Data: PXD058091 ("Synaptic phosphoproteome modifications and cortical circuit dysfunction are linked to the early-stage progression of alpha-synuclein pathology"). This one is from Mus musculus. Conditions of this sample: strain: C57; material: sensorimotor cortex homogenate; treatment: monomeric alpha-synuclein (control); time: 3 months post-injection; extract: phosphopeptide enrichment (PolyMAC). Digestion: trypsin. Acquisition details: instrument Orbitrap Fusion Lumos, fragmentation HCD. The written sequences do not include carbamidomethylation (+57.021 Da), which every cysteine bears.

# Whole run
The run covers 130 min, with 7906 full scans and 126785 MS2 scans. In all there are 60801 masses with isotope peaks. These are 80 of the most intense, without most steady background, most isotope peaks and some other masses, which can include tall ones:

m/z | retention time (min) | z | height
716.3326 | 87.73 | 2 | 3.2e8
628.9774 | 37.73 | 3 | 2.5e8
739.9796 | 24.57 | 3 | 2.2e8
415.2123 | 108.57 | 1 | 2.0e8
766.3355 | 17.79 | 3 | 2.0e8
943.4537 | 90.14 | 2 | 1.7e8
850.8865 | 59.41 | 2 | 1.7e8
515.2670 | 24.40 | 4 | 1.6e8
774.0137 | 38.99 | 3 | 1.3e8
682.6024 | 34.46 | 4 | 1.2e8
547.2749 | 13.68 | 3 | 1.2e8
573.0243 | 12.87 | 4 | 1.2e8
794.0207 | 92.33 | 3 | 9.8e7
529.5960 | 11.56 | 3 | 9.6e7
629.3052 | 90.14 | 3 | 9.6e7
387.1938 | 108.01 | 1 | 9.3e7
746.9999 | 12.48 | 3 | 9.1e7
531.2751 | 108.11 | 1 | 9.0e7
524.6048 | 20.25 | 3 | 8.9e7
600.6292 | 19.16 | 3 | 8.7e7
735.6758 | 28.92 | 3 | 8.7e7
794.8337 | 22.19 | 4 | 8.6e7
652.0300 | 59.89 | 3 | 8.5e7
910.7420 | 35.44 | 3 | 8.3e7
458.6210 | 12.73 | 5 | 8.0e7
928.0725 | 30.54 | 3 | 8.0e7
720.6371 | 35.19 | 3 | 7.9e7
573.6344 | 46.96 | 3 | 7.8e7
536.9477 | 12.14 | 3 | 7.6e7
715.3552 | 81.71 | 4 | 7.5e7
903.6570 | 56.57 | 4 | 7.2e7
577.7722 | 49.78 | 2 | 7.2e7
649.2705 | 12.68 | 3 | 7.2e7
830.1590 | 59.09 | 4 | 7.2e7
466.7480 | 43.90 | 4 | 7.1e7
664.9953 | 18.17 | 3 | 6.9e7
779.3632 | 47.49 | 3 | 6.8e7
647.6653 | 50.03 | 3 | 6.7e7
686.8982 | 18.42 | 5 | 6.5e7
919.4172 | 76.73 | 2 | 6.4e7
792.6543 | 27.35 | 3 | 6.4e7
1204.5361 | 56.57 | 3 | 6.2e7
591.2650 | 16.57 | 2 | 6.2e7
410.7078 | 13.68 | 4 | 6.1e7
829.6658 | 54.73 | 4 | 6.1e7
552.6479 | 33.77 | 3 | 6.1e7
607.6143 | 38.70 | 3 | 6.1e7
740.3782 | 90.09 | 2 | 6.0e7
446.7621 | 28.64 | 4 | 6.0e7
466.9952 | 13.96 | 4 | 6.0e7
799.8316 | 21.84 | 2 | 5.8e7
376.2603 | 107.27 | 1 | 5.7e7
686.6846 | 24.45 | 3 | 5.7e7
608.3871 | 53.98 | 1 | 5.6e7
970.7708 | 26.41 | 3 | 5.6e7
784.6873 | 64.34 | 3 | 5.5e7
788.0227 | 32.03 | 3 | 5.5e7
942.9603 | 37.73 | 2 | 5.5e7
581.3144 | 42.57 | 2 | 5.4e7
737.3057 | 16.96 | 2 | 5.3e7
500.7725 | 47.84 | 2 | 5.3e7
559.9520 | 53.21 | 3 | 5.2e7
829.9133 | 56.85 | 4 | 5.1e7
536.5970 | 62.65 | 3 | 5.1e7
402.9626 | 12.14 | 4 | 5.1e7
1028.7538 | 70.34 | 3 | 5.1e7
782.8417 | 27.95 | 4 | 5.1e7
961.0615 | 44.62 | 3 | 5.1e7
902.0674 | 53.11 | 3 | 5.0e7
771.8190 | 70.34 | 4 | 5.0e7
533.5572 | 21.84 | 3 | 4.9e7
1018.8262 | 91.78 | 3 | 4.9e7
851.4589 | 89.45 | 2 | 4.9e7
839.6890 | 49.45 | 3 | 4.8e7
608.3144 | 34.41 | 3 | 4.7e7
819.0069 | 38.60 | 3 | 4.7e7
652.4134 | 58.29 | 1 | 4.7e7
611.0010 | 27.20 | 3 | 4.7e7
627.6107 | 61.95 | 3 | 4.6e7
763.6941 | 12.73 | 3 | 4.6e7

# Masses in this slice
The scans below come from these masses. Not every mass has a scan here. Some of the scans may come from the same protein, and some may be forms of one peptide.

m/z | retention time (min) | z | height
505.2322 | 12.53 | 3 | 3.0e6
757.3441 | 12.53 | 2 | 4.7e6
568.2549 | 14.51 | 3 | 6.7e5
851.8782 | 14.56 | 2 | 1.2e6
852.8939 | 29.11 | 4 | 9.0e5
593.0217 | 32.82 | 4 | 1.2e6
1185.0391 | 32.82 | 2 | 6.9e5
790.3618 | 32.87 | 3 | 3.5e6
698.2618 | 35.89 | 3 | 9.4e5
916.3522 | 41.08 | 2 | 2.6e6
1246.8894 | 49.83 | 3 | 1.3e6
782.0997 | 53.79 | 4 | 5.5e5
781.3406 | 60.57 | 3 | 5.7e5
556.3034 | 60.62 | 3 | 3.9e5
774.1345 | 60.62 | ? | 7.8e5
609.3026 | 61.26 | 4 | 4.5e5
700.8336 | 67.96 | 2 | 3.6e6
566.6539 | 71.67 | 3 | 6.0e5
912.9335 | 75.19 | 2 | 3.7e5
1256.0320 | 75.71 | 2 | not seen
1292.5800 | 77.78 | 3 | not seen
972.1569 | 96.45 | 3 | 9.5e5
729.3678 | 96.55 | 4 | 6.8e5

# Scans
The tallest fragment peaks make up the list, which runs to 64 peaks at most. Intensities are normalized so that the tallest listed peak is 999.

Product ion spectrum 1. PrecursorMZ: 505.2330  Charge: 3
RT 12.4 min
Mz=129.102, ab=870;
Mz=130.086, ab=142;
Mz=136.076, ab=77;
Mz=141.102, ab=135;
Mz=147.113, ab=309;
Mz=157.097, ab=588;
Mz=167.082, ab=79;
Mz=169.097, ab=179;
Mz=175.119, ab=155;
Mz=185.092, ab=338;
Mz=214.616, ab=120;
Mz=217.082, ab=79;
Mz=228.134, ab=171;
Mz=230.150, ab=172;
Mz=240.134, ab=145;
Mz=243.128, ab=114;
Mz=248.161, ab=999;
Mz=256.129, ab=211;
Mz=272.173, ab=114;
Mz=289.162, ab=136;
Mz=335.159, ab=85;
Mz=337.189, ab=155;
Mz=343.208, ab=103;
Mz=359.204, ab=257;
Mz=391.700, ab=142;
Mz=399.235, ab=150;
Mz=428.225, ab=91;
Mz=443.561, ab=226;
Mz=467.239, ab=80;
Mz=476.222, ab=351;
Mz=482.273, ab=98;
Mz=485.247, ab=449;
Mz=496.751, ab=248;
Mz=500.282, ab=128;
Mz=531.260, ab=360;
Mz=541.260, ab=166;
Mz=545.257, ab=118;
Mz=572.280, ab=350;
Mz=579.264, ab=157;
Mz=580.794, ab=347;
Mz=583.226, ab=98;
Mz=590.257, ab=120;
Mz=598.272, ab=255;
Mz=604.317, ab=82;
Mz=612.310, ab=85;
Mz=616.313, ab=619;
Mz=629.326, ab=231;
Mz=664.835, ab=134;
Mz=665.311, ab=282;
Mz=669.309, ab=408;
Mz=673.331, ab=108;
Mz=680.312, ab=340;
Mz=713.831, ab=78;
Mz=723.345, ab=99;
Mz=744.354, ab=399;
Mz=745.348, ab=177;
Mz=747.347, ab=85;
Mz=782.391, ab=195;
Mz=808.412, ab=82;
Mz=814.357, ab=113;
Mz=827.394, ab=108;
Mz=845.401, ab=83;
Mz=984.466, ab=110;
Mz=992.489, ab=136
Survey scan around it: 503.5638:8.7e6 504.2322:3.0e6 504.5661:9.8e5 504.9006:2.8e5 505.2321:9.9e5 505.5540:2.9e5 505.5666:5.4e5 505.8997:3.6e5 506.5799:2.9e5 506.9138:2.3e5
Assigned peaks: y1-H2O 129.102, y1-NH3 130.086, internal PA-CO 141.102, y1 147.113, a2 157.097, b2-H2O 167.082, internal PA 169.097, b2 185.092, internal SE 217.082, a3 228.134, y2-H2O 230.150, y2 248.161, b3 256.129, b4-H2O 337.189, y13³⁺ 476.222, y9²⁺ 496.751, y10-H3PO4²⁺ 531.260, y5 579.264, y11-H3PO4²⁺ 580.794, y12-H3PO4²⁺ 616.313, y13-H3PO4²⁺ 664.835, y12²⁺ 665.311, y6 680.312, y13²⁺ 713.831, y7 808.412, y9 992.489
Likeliest peptide: SPAVS[Phospho]PSKTSEDTK (99%)
From: Beta-adducin (Add2, Q9QYB8)

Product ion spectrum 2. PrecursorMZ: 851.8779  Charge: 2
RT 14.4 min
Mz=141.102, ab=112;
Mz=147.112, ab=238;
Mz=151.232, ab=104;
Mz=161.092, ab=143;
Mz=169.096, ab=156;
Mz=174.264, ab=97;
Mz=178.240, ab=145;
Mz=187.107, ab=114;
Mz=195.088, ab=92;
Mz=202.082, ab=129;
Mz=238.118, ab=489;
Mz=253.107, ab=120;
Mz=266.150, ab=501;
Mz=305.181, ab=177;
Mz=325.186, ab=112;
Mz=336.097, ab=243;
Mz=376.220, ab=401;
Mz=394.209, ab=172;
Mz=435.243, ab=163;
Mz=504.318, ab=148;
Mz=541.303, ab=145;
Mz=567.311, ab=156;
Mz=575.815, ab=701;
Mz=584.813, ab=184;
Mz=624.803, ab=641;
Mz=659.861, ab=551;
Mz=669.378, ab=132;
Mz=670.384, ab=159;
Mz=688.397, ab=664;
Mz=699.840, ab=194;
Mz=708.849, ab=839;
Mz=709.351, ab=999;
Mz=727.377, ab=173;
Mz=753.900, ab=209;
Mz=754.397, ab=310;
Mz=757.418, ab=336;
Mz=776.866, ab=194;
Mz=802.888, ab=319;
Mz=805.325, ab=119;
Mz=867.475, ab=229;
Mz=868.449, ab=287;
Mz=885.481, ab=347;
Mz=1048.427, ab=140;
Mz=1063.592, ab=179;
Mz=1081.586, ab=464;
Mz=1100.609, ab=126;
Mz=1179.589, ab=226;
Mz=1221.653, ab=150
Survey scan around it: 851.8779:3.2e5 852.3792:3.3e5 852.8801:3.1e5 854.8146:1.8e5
Assigned peaks: internal PA-CO 141.102, y1 147.112, a2 161.092, internal PA 169.096, y3 305.181, internal PVQ 325.186, internal PAS[Phospho] 336.097, y4 376.220, y5 504.318, y11-H3PO4²⁺ 541.303, y12-H3PO4²⁺ 624.803, y7-H2O 670.384, y7 688.397, y14-H3PO4²⁺ 708.849, y14-H3PO4²⁺ iso1 709.351, y8-H3PO4 757.418, precursor-H3PO4²⁺ 802.888, y9-H3PO4 885.481, y11-H3PO4 1081.586, y11 1179.589
Likeliest peptide: STPAS[Phospho]PVQS[Phospho]PSKAGTK (95%)
From: Beta-adducin (Add2, Q9QYB8)

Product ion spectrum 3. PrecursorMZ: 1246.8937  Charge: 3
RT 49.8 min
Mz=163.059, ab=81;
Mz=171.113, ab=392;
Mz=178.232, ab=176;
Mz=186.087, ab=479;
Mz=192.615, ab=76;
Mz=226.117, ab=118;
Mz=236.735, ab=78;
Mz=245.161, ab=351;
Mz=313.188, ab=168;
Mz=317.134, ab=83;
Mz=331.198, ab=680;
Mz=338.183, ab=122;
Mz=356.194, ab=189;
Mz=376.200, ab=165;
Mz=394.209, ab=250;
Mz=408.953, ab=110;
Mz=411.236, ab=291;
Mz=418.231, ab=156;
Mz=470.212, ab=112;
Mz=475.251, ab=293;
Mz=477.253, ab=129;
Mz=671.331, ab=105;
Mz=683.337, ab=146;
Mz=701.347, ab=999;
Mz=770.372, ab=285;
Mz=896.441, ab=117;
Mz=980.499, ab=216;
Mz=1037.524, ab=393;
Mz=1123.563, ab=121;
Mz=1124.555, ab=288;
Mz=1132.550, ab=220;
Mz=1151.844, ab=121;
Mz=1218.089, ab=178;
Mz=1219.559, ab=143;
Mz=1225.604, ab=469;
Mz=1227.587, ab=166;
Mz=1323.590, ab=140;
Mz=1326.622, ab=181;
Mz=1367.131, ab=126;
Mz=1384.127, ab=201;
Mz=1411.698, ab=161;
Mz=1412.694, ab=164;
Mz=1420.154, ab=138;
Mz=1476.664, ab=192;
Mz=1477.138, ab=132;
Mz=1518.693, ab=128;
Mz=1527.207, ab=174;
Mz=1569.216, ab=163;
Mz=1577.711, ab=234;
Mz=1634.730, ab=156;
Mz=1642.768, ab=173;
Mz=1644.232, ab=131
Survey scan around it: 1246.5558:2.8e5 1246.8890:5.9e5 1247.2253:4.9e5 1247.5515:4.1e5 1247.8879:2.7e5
Assigned peaks: b2 171.113, internal GQ 186.087, y3-H2O 313.188, y3 331.198, b4-H2O 338.183, b4 356.194, y4 418.231, b5-NH3 470.212, y5 475.251, y7-H2O 683.337, y7 701.347, y8-H3PO4 770.372, y10-H3PO4 980.499, y11-H3PO4 1037.524, y12-H3PO4 1124.555, y24-H3PO4²⁺ 1218.089, y13-H3PO4 1225.604, y13 1323.590, y15-H3PO4 1411.698, y15-H3PO4 iso1 1412.694, b30-H3PO4²⁺ 1518.693
Likeliest peptide: GLGQMTTNADTDGDSYKDKTESVTSGPLS[Phospho]PEGSPSK with an M+1 precursor (90%)
From: Beta-adducin (Add2, Q9QYB8)

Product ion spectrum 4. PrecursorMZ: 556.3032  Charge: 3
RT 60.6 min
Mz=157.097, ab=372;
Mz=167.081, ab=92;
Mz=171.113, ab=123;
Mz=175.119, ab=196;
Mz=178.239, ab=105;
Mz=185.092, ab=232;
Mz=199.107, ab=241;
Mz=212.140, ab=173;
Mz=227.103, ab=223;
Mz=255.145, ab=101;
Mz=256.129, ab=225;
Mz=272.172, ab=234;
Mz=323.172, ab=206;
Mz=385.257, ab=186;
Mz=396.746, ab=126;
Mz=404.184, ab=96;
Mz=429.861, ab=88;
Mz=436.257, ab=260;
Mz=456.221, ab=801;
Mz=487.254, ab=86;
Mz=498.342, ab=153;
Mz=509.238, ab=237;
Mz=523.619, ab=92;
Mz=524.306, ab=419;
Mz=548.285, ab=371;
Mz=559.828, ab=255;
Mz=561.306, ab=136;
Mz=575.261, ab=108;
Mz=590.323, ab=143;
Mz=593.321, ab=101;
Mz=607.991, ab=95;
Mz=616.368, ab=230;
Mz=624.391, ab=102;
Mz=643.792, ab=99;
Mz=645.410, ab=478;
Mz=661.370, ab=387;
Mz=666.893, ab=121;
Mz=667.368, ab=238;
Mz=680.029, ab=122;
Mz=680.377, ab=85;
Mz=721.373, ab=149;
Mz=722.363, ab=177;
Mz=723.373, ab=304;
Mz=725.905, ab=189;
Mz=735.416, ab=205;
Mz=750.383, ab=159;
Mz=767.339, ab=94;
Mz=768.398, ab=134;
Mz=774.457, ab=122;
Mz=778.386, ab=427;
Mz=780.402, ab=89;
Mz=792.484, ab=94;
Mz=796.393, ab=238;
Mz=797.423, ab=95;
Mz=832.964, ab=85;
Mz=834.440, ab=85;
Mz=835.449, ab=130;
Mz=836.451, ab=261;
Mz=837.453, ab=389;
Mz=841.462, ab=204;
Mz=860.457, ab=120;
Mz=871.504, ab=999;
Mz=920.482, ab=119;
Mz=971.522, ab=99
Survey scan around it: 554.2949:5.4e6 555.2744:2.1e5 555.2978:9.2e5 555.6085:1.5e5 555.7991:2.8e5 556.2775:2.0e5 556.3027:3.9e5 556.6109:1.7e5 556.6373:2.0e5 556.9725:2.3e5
Assigned peaks: y1 175.119, y2-NH3 255.145, y2 272.172, internal PPQ 323.172, y3 385.257, y7²⁺ 436.257, b4-H2O 456.221, internal PEFL 487.254, y4 498.342, y5 645.410, y12²⁺ 725.905, a7 768.398, y6 774.457, b7-H2O 778.386, b7 796.393, y7 871.504
Likeliest peptide: ESTRPPQPEFLLPR (99%)
From: Caytaxin (Atcay, Q8BHE3)

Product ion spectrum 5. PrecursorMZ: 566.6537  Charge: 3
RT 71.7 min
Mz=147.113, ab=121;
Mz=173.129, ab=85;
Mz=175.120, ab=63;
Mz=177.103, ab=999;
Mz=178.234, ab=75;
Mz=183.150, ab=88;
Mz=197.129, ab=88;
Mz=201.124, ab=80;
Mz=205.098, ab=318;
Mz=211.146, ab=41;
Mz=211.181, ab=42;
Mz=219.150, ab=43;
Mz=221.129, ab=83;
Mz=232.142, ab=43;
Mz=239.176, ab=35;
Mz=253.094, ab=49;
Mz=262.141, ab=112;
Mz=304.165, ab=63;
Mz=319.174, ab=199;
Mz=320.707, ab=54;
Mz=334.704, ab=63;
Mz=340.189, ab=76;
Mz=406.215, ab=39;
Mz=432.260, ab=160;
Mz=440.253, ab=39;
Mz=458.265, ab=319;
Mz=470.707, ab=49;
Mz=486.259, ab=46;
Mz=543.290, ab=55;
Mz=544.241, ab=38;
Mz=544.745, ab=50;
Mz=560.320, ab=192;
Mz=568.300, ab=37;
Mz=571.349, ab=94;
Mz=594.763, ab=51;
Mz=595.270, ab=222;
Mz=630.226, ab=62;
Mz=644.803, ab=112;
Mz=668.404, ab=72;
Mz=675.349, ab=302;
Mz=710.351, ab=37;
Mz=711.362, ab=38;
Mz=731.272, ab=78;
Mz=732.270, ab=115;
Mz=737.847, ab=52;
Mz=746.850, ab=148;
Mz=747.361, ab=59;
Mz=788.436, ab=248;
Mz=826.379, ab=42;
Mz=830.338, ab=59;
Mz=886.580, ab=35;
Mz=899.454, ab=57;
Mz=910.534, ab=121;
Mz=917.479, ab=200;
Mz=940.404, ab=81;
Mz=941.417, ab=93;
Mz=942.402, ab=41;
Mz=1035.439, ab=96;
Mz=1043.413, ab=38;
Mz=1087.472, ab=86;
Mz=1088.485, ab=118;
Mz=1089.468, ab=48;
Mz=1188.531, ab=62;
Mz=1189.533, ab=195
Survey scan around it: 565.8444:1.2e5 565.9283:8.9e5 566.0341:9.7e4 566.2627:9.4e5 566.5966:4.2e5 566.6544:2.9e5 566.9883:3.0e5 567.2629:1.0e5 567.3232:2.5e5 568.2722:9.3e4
Assigned peaks: y1 175.120, y2 232.142, y3 319.174, b6²⁺ 334.704, internal PIE 340.189, y4 432.260, b4-H2O 440.253, b4 458.265, y5-NH3 543.290, y5 560.320, internal PIELD 568.300, b5 571.349, b6 668.404, y6 675.349, y7 788.436, y8-H2O 899.454, b8 910.534, y8 917.479
Likeliest peptide: IKESLPIELDQLSGR (99%)
From: Oxidation resistance protein 1 (Oxr1, Q4KMM3)

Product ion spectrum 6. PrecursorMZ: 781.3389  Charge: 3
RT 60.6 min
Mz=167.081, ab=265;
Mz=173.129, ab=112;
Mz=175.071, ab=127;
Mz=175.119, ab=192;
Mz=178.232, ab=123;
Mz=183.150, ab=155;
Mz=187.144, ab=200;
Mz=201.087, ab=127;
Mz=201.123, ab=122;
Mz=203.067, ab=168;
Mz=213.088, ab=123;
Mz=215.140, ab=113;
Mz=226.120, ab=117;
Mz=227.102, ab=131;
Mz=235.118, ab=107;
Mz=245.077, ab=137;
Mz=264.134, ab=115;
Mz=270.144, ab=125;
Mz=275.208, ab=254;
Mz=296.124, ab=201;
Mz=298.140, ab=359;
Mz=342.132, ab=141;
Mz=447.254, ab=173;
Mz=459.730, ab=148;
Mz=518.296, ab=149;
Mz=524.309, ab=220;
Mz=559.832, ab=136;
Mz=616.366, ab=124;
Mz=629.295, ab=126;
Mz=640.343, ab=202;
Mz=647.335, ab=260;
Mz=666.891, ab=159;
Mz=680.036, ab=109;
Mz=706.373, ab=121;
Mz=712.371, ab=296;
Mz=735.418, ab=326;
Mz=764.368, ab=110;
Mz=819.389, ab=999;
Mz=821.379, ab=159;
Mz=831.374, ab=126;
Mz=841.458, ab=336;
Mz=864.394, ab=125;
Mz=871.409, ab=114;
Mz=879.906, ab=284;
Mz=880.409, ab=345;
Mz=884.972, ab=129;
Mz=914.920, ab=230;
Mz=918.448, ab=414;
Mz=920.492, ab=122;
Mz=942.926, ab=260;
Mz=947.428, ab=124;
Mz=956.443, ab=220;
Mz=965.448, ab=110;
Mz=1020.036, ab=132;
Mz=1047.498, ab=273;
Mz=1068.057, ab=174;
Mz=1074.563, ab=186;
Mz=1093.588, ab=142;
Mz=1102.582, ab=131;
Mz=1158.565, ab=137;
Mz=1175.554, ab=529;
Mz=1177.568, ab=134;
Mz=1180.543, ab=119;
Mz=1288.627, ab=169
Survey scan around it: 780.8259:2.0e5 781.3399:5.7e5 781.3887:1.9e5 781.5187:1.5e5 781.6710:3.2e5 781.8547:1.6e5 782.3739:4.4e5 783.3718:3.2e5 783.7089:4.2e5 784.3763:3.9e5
Assigned peaks: a2 175.071, b2 203.067, y2 275.208, b3-H2O 298.140, internal PED 342.132, y4 447.254, y9²⁺ 459.730, y5 518.296, y6 647.335, y8 819.389, y16²⁺ 831.374, y17²⁺ 879.906, y17²⁺ iso1 880.409, y9 918.448, y10 1047.498, y12 1175.554, y13 1288.627
Likeliest peptide: DSLTS[Phospho]PEDELGAEVGDEAGDKK (80%); alternatively DSLT[Phospho]SPEDELGAEVGDEAGDKK (15%)
The doubt is over which residue is modified.
From: Protein FAM171A2 (Fam171a2, A2A699)

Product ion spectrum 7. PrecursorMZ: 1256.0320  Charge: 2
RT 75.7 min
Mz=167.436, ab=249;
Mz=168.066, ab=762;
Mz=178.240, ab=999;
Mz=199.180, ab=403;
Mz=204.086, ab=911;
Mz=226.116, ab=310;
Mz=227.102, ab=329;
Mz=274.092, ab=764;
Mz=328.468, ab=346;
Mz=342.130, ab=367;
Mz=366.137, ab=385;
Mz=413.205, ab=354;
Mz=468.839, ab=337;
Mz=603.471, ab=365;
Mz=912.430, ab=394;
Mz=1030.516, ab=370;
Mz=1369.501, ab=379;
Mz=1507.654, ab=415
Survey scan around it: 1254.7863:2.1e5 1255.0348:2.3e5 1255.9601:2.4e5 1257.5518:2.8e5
Assigned peaks: none made
Likeliest peptide: no confident match

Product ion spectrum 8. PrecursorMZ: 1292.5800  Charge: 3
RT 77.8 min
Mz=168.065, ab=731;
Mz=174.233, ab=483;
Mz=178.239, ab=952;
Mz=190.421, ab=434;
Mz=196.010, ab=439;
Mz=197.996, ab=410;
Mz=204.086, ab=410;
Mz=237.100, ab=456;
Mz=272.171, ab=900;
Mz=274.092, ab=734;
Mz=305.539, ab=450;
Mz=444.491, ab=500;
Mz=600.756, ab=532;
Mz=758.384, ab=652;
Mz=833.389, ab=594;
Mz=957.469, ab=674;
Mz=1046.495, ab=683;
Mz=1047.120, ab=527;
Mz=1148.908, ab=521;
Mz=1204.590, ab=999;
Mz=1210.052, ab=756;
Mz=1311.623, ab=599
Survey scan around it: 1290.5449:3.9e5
Assigned peaks: y2 272.171, y7 758.384, y21²⁺ 1210.052
Likeliest peptide: T[Phospho]IDRKQEVPHDGPMCDLLWSDPEDTTGWGVSPR with an M+1 precursor (10%); alternatively TIDRKQEVPHDGPMCDLLWS[Phospho]DPEDTTGWGVSPR with an M+1 precursor (10%); alternatively TIDRKQEVPHDGPMCDLLWSDPEDTTGWGVS[Phospho]PR with an M+1 precursor (5%); alternatively T[Phospho]IHVKHDFTSGVNVENAAHPCVGAPCAHGGSCRPR (5%)
From: Serine/threonine-protein phosphatase 4 catalytic subunit (Ppp4c, P97470), if the peptide is right

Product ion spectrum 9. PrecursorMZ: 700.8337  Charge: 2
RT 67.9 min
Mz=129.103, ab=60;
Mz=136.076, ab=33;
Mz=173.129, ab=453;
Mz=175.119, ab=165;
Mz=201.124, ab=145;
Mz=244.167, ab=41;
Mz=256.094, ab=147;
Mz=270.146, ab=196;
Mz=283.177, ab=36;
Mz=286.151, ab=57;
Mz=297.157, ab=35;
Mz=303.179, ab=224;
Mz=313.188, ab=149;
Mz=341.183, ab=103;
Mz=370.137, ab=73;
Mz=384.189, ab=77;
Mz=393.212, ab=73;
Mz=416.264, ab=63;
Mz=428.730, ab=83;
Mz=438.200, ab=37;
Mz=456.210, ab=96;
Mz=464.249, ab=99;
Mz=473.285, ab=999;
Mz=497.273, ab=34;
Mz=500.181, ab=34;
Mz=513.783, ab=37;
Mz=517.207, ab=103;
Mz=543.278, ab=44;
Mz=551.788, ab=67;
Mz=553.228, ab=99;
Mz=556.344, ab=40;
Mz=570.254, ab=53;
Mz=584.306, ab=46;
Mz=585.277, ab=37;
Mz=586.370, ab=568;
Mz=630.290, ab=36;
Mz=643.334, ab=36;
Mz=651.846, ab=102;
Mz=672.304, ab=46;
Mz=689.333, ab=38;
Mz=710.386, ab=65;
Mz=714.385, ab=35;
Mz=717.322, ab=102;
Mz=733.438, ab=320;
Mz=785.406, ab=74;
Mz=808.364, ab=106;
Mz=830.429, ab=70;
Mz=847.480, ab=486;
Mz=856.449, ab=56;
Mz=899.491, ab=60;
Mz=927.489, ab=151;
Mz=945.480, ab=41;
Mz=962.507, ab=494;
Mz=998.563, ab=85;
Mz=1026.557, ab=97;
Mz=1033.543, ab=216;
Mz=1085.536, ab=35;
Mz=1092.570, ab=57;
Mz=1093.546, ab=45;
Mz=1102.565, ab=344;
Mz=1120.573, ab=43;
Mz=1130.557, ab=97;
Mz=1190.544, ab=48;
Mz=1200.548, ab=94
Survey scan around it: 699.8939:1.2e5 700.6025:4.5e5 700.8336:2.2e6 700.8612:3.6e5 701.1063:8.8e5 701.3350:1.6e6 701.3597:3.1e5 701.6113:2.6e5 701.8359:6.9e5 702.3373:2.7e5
Assigned peaks: a2 173.129, y1 175.119, b2 201.124, b3-H3PO4 270.146, y2-NH3 286.151, y2 303.179, b4-H3PO4 341.183, y3 416.264, b5-H3PO4 456.210, y4 473.285, y10-H3PO4²⁺ 551.788, b6-H3PO4 570.254, y5 586.370, precursor-H3PO4²⁺ 651.846, b7-H3PO4 717.322, y6 733.438, y7 847.480, y8-NH3 945.480, y8 962.507, y9 1033.543, y10-H3PO4 1102.565, y10 1200.548
Likeliest peptide: SLS[Phospho]ADNFIGIQR (99%)
From: Cyclin-Y-like protein 1 (Ccnyl1, D3YUJ3)

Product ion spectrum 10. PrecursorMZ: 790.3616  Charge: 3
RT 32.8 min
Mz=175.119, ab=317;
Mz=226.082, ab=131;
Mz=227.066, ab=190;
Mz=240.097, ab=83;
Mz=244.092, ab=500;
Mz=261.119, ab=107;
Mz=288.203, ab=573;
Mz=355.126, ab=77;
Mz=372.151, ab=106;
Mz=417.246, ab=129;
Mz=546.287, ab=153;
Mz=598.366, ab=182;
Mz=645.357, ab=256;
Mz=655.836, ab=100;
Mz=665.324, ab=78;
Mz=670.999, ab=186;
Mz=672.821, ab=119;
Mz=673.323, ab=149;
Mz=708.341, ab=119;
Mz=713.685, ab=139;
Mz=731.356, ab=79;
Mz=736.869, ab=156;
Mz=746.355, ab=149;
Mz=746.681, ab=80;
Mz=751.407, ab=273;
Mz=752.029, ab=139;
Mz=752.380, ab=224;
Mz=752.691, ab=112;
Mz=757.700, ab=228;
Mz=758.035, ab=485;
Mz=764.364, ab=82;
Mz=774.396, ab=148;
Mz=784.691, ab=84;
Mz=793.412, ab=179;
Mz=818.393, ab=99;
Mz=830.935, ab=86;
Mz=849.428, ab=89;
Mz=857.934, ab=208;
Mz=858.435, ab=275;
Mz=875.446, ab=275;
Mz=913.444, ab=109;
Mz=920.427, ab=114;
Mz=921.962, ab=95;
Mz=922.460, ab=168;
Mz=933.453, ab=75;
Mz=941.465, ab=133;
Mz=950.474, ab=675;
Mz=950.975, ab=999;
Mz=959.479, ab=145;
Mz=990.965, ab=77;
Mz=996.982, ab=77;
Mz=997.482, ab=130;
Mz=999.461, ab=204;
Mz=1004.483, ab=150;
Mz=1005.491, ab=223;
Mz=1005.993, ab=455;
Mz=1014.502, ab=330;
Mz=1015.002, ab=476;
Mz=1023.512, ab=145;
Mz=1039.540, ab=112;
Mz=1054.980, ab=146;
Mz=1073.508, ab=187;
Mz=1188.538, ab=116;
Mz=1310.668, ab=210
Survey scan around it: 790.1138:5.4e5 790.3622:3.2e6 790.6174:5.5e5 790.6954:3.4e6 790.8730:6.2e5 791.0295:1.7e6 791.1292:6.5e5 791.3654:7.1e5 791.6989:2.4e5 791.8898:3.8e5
Assigned peaks: y1 175.119, b2-H2O 226.082, b2-NH3 227.066, b2 244.092, y2 288.203, b3-NH3 355.126, b3 372.151, y3 417.246, y4 546.287, y5 645.357, y11-H3PO4²⁺ 672.821, y11-H3PO4²⁺ iso1 673.323, y12-H3PO4²⁺ 736.869, precursor-H3PO4³⁺ 757.700, precursor-H3PO4³⁺ iso1 758.035, y6 774.396, y13-H3PO4²⁺ 793.412, y14-H3PO4²⁺ 857.934, y14-H3PO4²⁺ iso1 858.435, y7 875.446, y15-H3PO4²⁺ 921.962, y15-H3PO4²⁺ iso1 922.460, y16-H3PO4²⁺ 950.474, y16-H3PO4²⁺ iso1 950.975, y16²⁺ 999.461, y8 1004.483, y17-H3PO4²⁺ 1014.502, y17-H3PO4²⁺ iso1 1015.002, y17-NH3²⁺ 1054.980, y9-H3PO4 1073.508, y10-H3PO4 1188.538
Likeliest peptide: DQQGQELKRDS[Phospho]ETEVEELR (99%)
From: Oxidation resistance protein 1 (Oxr1, Q4KMM3)

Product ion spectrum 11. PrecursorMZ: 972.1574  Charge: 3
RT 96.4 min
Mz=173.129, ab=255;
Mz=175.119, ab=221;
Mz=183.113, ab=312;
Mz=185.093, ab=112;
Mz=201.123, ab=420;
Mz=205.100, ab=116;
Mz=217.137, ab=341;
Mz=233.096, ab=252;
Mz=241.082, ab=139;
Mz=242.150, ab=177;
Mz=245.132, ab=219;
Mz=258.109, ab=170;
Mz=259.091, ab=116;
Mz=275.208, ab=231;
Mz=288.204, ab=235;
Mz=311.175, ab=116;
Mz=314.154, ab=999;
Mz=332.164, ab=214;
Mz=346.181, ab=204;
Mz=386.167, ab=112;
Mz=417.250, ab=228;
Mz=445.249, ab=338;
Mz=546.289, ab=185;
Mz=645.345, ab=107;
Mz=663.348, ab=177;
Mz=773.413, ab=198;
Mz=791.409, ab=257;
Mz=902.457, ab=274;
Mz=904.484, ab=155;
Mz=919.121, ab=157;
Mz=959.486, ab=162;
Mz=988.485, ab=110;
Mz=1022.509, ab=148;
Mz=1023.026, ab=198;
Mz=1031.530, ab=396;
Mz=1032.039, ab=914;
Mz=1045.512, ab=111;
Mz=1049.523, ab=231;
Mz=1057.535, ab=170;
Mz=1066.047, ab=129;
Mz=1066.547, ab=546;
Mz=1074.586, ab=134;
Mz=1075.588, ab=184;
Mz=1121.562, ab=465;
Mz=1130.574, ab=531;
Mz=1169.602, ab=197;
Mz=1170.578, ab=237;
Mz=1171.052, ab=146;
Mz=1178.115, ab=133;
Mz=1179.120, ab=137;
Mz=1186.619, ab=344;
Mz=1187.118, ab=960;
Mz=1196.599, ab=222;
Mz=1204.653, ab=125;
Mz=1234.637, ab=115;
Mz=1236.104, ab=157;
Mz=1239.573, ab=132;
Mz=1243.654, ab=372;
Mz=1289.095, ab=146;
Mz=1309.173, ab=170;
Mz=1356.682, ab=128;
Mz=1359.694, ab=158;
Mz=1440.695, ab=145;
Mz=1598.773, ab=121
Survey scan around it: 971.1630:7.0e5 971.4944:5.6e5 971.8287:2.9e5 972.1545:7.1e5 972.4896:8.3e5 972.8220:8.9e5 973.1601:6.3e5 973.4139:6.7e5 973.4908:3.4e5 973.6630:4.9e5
Assigned peaks: a2 173.129, b2-H2O 183.113, b2 201.123, y2 275.208, b3-H2O 314.154, b3 332.164, internal TMI 346.181, internal QEQ 386.167, a4 417.250, b4 445.249, y5-H2O 645.345, y5 663.348, y6 791.409, y7 904.484, y17-NH3²⁺ 1023.026, y17²⁺ 1031.530, y17²⁺ iso1 1032.039, y18-H3PO4²⁺ 1066.047, y9 1074.586, y10-NH3 1186.619
Likeliest peptide: VTMILQS[Phospho]PSFREELEGLIQEQMKK (90%)
From: Beta-adducin (Add2, Q9QYB8)

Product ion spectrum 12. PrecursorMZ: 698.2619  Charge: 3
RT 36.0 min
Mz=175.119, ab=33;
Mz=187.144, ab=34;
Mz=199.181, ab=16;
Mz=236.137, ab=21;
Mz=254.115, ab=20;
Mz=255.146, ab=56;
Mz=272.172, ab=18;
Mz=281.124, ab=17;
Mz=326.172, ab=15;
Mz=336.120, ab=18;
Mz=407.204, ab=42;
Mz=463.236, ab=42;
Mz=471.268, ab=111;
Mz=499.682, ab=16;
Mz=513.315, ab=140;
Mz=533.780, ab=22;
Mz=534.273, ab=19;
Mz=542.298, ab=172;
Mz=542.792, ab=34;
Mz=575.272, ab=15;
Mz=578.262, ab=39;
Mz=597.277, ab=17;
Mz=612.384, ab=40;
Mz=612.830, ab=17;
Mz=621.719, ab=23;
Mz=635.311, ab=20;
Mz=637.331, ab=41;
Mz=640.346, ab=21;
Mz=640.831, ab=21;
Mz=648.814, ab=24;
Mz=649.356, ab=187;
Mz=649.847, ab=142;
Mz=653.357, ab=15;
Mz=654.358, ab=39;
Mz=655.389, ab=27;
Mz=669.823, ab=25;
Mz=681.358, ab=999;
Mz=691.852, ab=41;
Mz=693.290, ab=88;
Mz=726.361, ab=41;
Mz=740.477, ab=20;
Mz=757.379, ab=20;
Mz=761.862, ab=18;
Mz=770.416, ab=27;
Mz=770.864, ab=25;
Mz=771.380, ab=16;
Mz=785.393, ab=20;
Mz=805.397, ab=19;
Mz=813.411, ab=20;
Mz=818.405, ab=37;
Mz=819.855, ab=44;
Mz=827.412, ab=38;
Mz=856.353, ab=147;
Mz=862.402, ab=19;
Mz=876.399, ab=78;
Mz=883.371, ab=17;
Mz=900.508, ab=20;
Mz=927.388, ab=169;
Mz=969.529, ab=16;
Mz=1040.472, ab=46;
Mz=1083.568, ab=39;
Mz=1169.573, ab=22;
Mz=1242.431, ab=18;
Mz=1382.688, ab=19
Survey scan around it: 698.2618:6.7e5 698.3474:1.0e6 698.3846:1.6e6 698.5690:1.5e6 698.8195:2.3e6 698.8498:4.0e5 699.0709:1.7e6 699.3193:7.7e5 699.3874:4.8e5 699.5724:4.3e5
Assigned peaks: y1 175.119, y4²⁺ 236.137, b4-H3PO4 407.204, y4 471.268, y6 655.389, y7 770.416
Likeliest peptide: HSS[Phospho]LPT[Phospho]ES[Phospho]DEDIAPAQR (40%); alternatively HS[Phospho]SLPT[Phospho]ES[Phospho]DEDIAPAQR (35%)
The doubt is over which residue is modified.
From: AP-3 complex subunit delta-1 (Ap3d1, O54774), if the peptide is right

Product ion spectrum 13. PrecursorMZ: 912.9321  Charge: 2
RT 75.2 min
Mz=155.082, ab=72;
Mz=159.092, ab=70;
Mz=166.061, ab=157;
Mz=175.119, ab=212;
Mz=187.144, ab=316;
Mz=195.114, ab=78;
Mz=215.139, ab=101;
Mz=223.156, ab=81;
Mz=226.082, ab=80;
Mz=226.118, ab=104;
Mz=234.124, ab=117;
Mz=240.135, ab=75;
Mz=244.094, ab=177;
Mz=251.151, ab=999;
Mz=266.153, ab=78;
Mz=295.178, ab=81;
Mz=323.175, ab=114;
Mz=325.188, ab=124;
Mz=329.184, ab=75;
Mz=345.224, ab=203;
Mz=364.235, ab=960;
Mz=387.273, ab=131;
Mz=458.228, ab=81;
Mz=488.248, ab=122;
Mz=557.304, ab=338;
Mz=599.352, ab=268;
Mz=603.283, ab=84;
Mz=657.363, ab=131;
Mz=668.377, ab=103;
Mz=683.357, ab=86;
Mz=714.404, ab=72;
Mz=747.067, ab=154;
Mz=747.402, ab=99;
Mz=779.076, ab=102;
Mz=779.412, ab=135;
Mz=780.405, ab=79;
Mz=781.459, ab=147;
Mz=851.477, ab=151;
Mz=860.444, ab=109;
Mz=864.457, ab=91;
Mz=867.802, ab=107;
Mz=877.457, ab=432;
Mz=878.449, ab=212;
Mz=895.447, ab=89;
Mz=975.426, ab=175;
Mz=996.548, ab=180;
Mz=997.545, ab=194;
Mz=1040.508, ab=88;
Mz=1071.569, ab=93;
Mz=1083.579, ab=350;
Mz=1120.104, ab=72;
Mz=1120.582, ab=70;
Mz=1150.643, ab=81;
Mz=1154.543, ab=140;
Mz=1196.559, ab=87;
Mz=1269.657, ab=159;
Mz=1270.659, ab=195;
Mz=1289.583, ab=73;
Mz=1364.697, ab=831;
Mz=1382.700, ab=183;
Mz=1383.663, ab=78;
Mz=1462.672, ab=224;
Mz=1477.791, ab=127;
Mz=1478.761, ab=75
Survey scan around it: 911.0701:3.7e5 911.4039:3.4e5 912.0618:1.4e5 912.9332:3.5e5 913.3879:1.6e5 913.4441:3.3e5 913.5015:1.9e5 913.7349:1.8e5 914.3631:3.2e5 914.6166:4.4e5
Assigned peaks: imm. W 159.092, y1 175.119, a2 187.144, b2 215.139, b3 329.184, y3 387.273, b4 458.228, y5 599.352, y6-H3PO4 668.377, y7-H3PO4 781.459, y9-H3PO4 996.548, y9-H3PO4 iso1 997.545, y10-H3PO4 1083.579, y11-H3PO4 1269.657, y11-H3PO4 iso1 1270.659
Likeliest peptide: TLNEWSSQIS[Phospho]PDLVR (99%)
From: Glutamate--cysteine ligase regulatory subunit (Gclm, O09172)

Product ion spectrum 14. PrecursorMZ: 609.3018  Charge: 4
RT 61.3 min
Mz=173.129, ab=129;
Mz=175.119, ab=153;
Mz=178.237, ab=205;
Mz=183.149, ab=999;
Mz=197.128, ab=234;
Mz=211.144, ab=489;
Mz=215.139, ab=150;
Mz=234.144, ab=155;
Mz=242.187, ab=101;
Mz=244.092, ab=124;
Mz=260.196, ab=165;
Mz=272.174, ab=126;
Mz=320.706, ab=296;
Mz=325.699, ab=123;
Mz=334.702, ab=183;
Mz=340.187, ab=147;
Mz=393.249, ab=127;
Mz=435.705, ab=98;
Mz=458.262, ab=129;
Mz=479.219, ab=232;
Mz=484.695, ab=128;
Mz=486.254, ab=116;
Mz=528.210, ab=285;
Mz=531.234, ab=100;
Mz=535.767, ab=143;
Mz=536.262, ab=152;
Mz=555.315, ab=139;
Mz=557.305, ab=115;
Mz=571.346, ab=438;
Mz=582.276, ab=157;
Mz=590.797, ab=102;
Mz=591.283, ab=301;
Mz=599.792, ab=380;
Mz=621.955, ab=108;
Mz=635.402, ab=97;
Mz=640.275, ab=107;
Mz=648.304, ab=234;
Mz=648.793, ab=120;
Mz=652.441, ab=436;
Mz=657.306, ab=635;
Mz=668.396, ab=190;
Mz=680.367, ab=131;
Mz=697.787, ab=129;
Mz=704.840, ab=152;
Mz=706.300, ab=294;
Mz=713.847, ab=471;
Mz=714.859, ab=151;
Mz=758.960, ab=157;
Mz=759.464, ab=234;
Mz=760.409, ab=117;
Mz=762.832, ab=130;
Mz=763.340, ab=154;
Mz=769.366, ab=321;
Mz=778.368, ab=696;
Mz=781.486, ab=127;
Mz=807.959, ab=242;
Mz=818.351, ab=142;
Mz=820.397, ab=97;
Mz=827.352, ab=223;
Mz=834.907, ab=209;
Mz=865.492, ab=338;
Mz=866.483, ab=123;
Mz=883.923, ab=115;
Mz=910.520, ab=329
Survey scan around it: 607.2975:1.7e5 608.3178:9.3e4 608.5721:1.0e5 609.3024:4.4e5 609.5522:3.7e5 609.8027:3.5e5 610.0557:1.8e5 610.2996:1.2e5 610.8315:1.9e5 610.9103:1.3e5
Against scan 5, this peptide measures about 736.24 Da heavier. The peaks in common include scan 5's b4, b5, b6, b6²⁺ and b8.
Assigned peaks: internal LP-CO 183.149, internal LP 211.144, y2 234.144, b2 242.187, internal DQ 244.092, b6-H2O²⁺ 325.699, b6²⁺ 334.702, internal PIE 340.187, y8-H3PO4²⁺ 435.705, b4 458.262, y9-H3PO4²⁺ 479.219, y8²⁺ 484.695, y9²⁺ 528.210, y4 531.234, y10-H3PO4²⁺ 535.767, b5 571.346, y11-H3PO4²⁺ 599.792, y16³⁺ 621.955, y11-NH3²⁺ 640.275, y12-H3PO4²⁺ 657.306, b6 668.396, y12-NH3²⁺ 697.787, y12²⁺ 706.300, y13-H3PO4²⁺ 713.847, y13²⁺ 762.832, y13²⁺ iso1 763.340, y14-H3PO4²⁺ 778.368, b7 781.486, y14-H2O²⁺ 818.351, y14²⁺ 827.352, y15-H3PO4²⁺ 834.907, b8 910.520
Likeliest peptide: IKESLPIELDQLSGRGS[Phospho]CHSK (90%)
From: Oxidation resistance protein 1 (Oxr1, Q4KMM3)

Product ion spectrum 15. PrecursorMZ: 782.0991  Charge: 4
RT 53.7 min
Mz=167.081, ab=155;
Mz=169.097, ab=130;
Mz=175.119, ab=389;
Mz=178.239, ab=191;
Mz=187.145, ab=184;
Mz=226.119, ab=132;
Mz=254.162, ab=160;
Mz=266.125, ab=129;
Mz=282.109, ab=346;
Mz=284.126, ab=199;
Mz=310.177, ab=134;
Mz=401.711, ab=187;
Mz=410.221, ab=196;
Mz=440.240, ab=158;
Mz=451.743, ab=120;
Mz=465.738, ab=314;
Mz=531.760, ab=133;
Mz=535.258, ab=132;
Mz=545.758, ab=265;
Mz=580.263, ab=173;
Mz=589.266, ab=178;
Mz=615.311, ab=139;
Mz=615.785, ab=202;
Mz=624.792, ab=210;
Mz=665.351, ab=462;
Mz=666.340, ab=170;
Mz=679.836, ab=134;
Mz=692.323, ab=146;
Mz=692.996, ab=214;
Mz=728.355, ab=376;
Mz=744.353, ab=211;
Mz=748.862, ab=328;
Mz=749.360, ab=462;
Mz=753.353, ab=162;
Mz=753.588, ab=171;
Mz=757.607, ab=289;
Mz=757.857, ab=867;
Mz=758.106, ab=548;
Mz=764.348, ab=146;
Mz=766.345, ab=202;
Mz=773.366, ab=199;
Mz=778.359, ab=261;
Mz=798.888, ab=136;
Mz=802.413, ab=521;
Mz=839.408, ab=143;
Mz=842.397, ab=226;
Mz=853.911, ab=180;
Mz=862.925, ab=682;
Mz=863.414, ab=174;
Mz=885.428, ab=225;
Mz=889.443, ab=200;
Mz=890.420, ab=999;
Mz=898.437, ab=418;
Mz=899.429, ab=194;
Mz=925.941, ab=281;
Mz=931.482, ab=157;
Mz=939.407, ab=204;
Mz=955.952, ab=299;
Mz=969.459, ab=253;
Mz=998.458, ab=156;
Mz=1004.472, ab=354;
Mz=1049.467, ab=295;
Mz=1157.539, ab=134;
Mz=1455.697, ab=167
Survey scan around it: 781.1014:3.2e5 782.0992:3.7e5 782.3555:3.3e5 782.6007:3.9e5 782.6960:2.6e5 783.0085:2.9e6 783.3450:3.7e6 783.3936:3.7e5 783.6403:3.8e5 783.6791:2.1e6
Assigned peaks: y1 175.119, b2 254.162, internal PAD 284.126, b6²⁺ 401.711, b3 440.240, b7²⁺ 465.738, b8²⁺ 545.758, b9-H2O²⁺ 580.263, b9²⁺ 589.266, b10-H2O²⁺ 615.785, b10²⁺ 624.792, b5 665.351, y12-H3PO4²⁺ 692.323, y13-H3PO4²⁺ 748.862, y13-H3PO4²⁺ iso1 749.360, precursor-H3PO4⁴⁺ 757.607, precursor-H3PO4⁴⁺ iso1 757.857, precursor-H3PO4⁴⁺ iso2 758.106, b13²⁺ 766.345, b6 802.413, b15-H2O²⁺ 842.397, y16-H3PO4²⁺ 890.420, y17-H3PO4²⁺ 925.941, y16²⁺ 939.407, y18-H3PO4²⁺ 969.459, y19-H3PO4²⁺ 1049.467
Likeliest peptide: RPWPQHQCSAPADLGYEGRVDS[Phospho]FTDR (75%); alternatively RPWPQHQCSAPADLGYEGRVDSFT[Phospho]DR (15%)
The doubt is over which residue is modified.
From: Protein phosphatase 1E (Ppm1e, Q80TL0)

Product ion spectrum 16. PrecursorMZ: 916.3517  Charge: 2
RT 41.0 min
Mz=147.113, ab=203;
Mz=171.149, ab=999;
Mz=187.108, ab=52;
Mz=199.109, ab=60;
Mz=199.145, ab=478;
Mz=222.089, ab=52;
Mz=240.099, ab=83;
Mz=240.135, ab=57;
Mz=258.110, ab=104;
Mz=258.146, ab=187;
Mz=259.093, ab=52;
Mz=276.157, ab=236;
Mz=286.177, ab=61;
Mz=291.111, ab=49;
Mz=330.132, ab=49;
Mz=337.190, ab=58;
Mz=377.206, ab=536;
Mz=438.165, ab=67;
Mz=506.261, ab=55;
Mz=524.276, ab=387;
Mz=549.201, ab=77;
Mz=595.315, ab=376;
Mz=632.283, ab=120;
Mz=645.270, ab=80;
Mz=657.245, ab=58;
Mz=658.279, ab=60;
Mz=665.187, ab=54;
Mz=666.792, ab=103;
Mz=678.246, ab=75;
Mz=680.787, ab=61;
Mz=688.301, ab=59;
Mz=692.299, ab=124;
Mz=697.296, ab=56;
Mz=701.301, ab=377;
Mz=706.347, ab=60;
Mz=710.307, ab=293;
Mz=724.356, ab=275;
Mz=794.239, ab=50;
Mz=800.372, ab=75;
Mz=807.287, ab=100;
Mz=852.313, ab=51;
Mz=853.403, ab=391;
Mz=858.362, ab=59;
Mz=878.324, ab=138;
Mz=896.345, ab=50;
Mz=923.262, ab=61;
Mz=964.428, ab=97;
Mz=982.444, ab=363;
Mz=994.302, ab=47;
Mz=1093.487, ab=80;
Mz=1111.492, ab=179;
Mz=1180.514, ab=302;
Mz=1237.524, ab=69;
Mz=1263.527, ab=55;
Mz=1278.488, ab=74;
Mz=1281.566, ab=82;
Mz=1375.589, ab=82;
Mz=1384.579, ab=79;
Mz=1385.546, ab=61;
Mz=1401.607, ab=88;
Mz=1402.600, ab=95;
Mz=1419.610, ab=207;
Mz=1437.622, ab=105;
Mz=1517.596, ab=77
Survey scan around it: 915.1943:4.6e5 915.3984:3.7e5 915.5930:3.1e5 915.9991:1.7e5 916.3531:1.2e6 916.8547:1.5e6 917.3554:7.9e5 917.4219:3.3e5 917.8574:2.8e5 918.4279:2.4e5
Assigned peaks: y1 147.113, a2 171.149, internal VS 187.108, b2 199.145, y2-H2O 258.146, internal EE 259.093, y2 276.157, b3 286.177, internal EEA 330.132, y3 377.206, y4-H2O 506.261, y4 524.276, y5 595.315, y6-H2O 706.347, y6 724.356, y7 853.403, y8-H2O 964.428, y8 982.444, y9-H2O 1093.487, y9 1111.492, y10-H3PO4 1180.514, y10 1278.488, y11-H3PO4 1281.566
Likeliest peptide: VVSS[Phospho]TS[Phospho]EEEEAFTEK (80%); alternatively VVS[Phospho]STS[Phospho]EEEEAFTEK (10%)
The doubt is over which residue is modified.
From: Oxidation resistance protein 1 (Oxr1, Q4KMM3)

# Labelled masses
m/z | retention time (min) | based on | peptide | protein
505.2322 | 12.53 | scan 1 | SPAVS[Phospho]PSKTSEDTK | Add2
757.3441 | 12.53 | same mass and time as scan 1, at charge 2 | SPAVS[Phospho]PSKTSEDTK | Add2
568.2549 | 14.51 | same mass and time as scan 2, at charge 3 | STPAS[Phospho]PVQS[Phospho]PSKAGTK | Add2
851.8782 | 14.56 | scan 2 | STPAS[Phospho]PVQS[Phospho]PSKAGTK | Add2
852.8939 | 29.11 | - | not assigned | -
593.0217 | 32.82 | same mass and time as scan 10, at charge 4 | DQQGQELKRDS[Phospho]ETEVEELR | Oxr1
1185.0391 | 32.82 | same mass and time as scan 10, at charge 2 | DQQGQELKRDS[Phospho]ETEVEELR | Oxr1
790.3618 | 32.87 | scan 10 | DQQGQELKRDS[Phospho]ETEVEELR | Oxr1
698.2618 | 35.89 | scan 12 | HSS[Phospho]LPT[Phospho]ES[Phospho]DEDIAPAQR (only a guess) | Ap3d1, if the peptide is right
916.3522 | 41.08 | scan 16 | VVSS[Phospho]TS[Phospho]EEEEAFTEK (site uncertain) | Oxr1
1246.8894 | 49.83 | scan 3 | GLGQMTTNADTDGDSYKDKTESVTSGPLS[Phospho]PEGSPSK with an M+1 precursor | Add2
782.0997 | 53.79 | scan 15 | RPWPQHQCSAPADLGYEGRVDS[Phospho]FTDR (site uncertain) | Ppm1e
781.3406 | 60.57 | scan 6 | DSLTS[Phospho]PEDELGAEVGDEAGDKK (site uncertain) | Fam171a2
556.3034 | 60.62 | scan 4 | ESTRPPQPEFLLPR | Atcay
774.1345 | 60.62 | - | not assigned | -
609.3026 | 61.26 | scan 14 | IKESLPIELDQLSGRGS[Phospho]CHSK | Oxr1
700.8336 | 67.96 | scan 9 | SLS[Phospho]ADNFIGIQR | Ccnyl1
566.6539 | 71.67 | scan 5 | IKESLPIELDQLSGR | Oxr1
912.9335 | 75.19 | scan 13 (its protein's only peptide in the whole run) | TLNEWSSQIS[Phospho]PDLVR | Gclm (rests on one peptide)
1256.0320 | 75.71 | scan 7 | not assigned | -
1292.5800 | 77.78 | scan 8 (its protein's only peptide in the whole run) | T[Phospho]IDRKQEVPHDGPMCDLLWSDPEDTTGWGVSPR with an M+1 precursor (only a guess) | Ppp4c, if the peptide is right (rests on one peptide)
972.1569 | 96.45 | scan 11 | VTMILQS[Phospho]PSFREELEGLIQEQMKK | Add2
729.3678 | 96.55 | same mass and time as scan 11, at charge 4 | VTMILQS[Phospho]PSFREELEGLIQEQMKK | Add2

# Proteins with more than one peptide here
- Scans 1, 2, 3 and 11: 4 peptides of Beta-adducin (Add2, Q9QYB8). These scans cover residues 54-77, 598-627 and 664-699 of its 725 residues.
- Scans 5, 10, 14 and 16: 4 peptides of Oxidation resistance protein 1 (Oxr1, Q4KMM3). These scans cover residues 199-213, 282-302 and 478-496 of its 866 residues.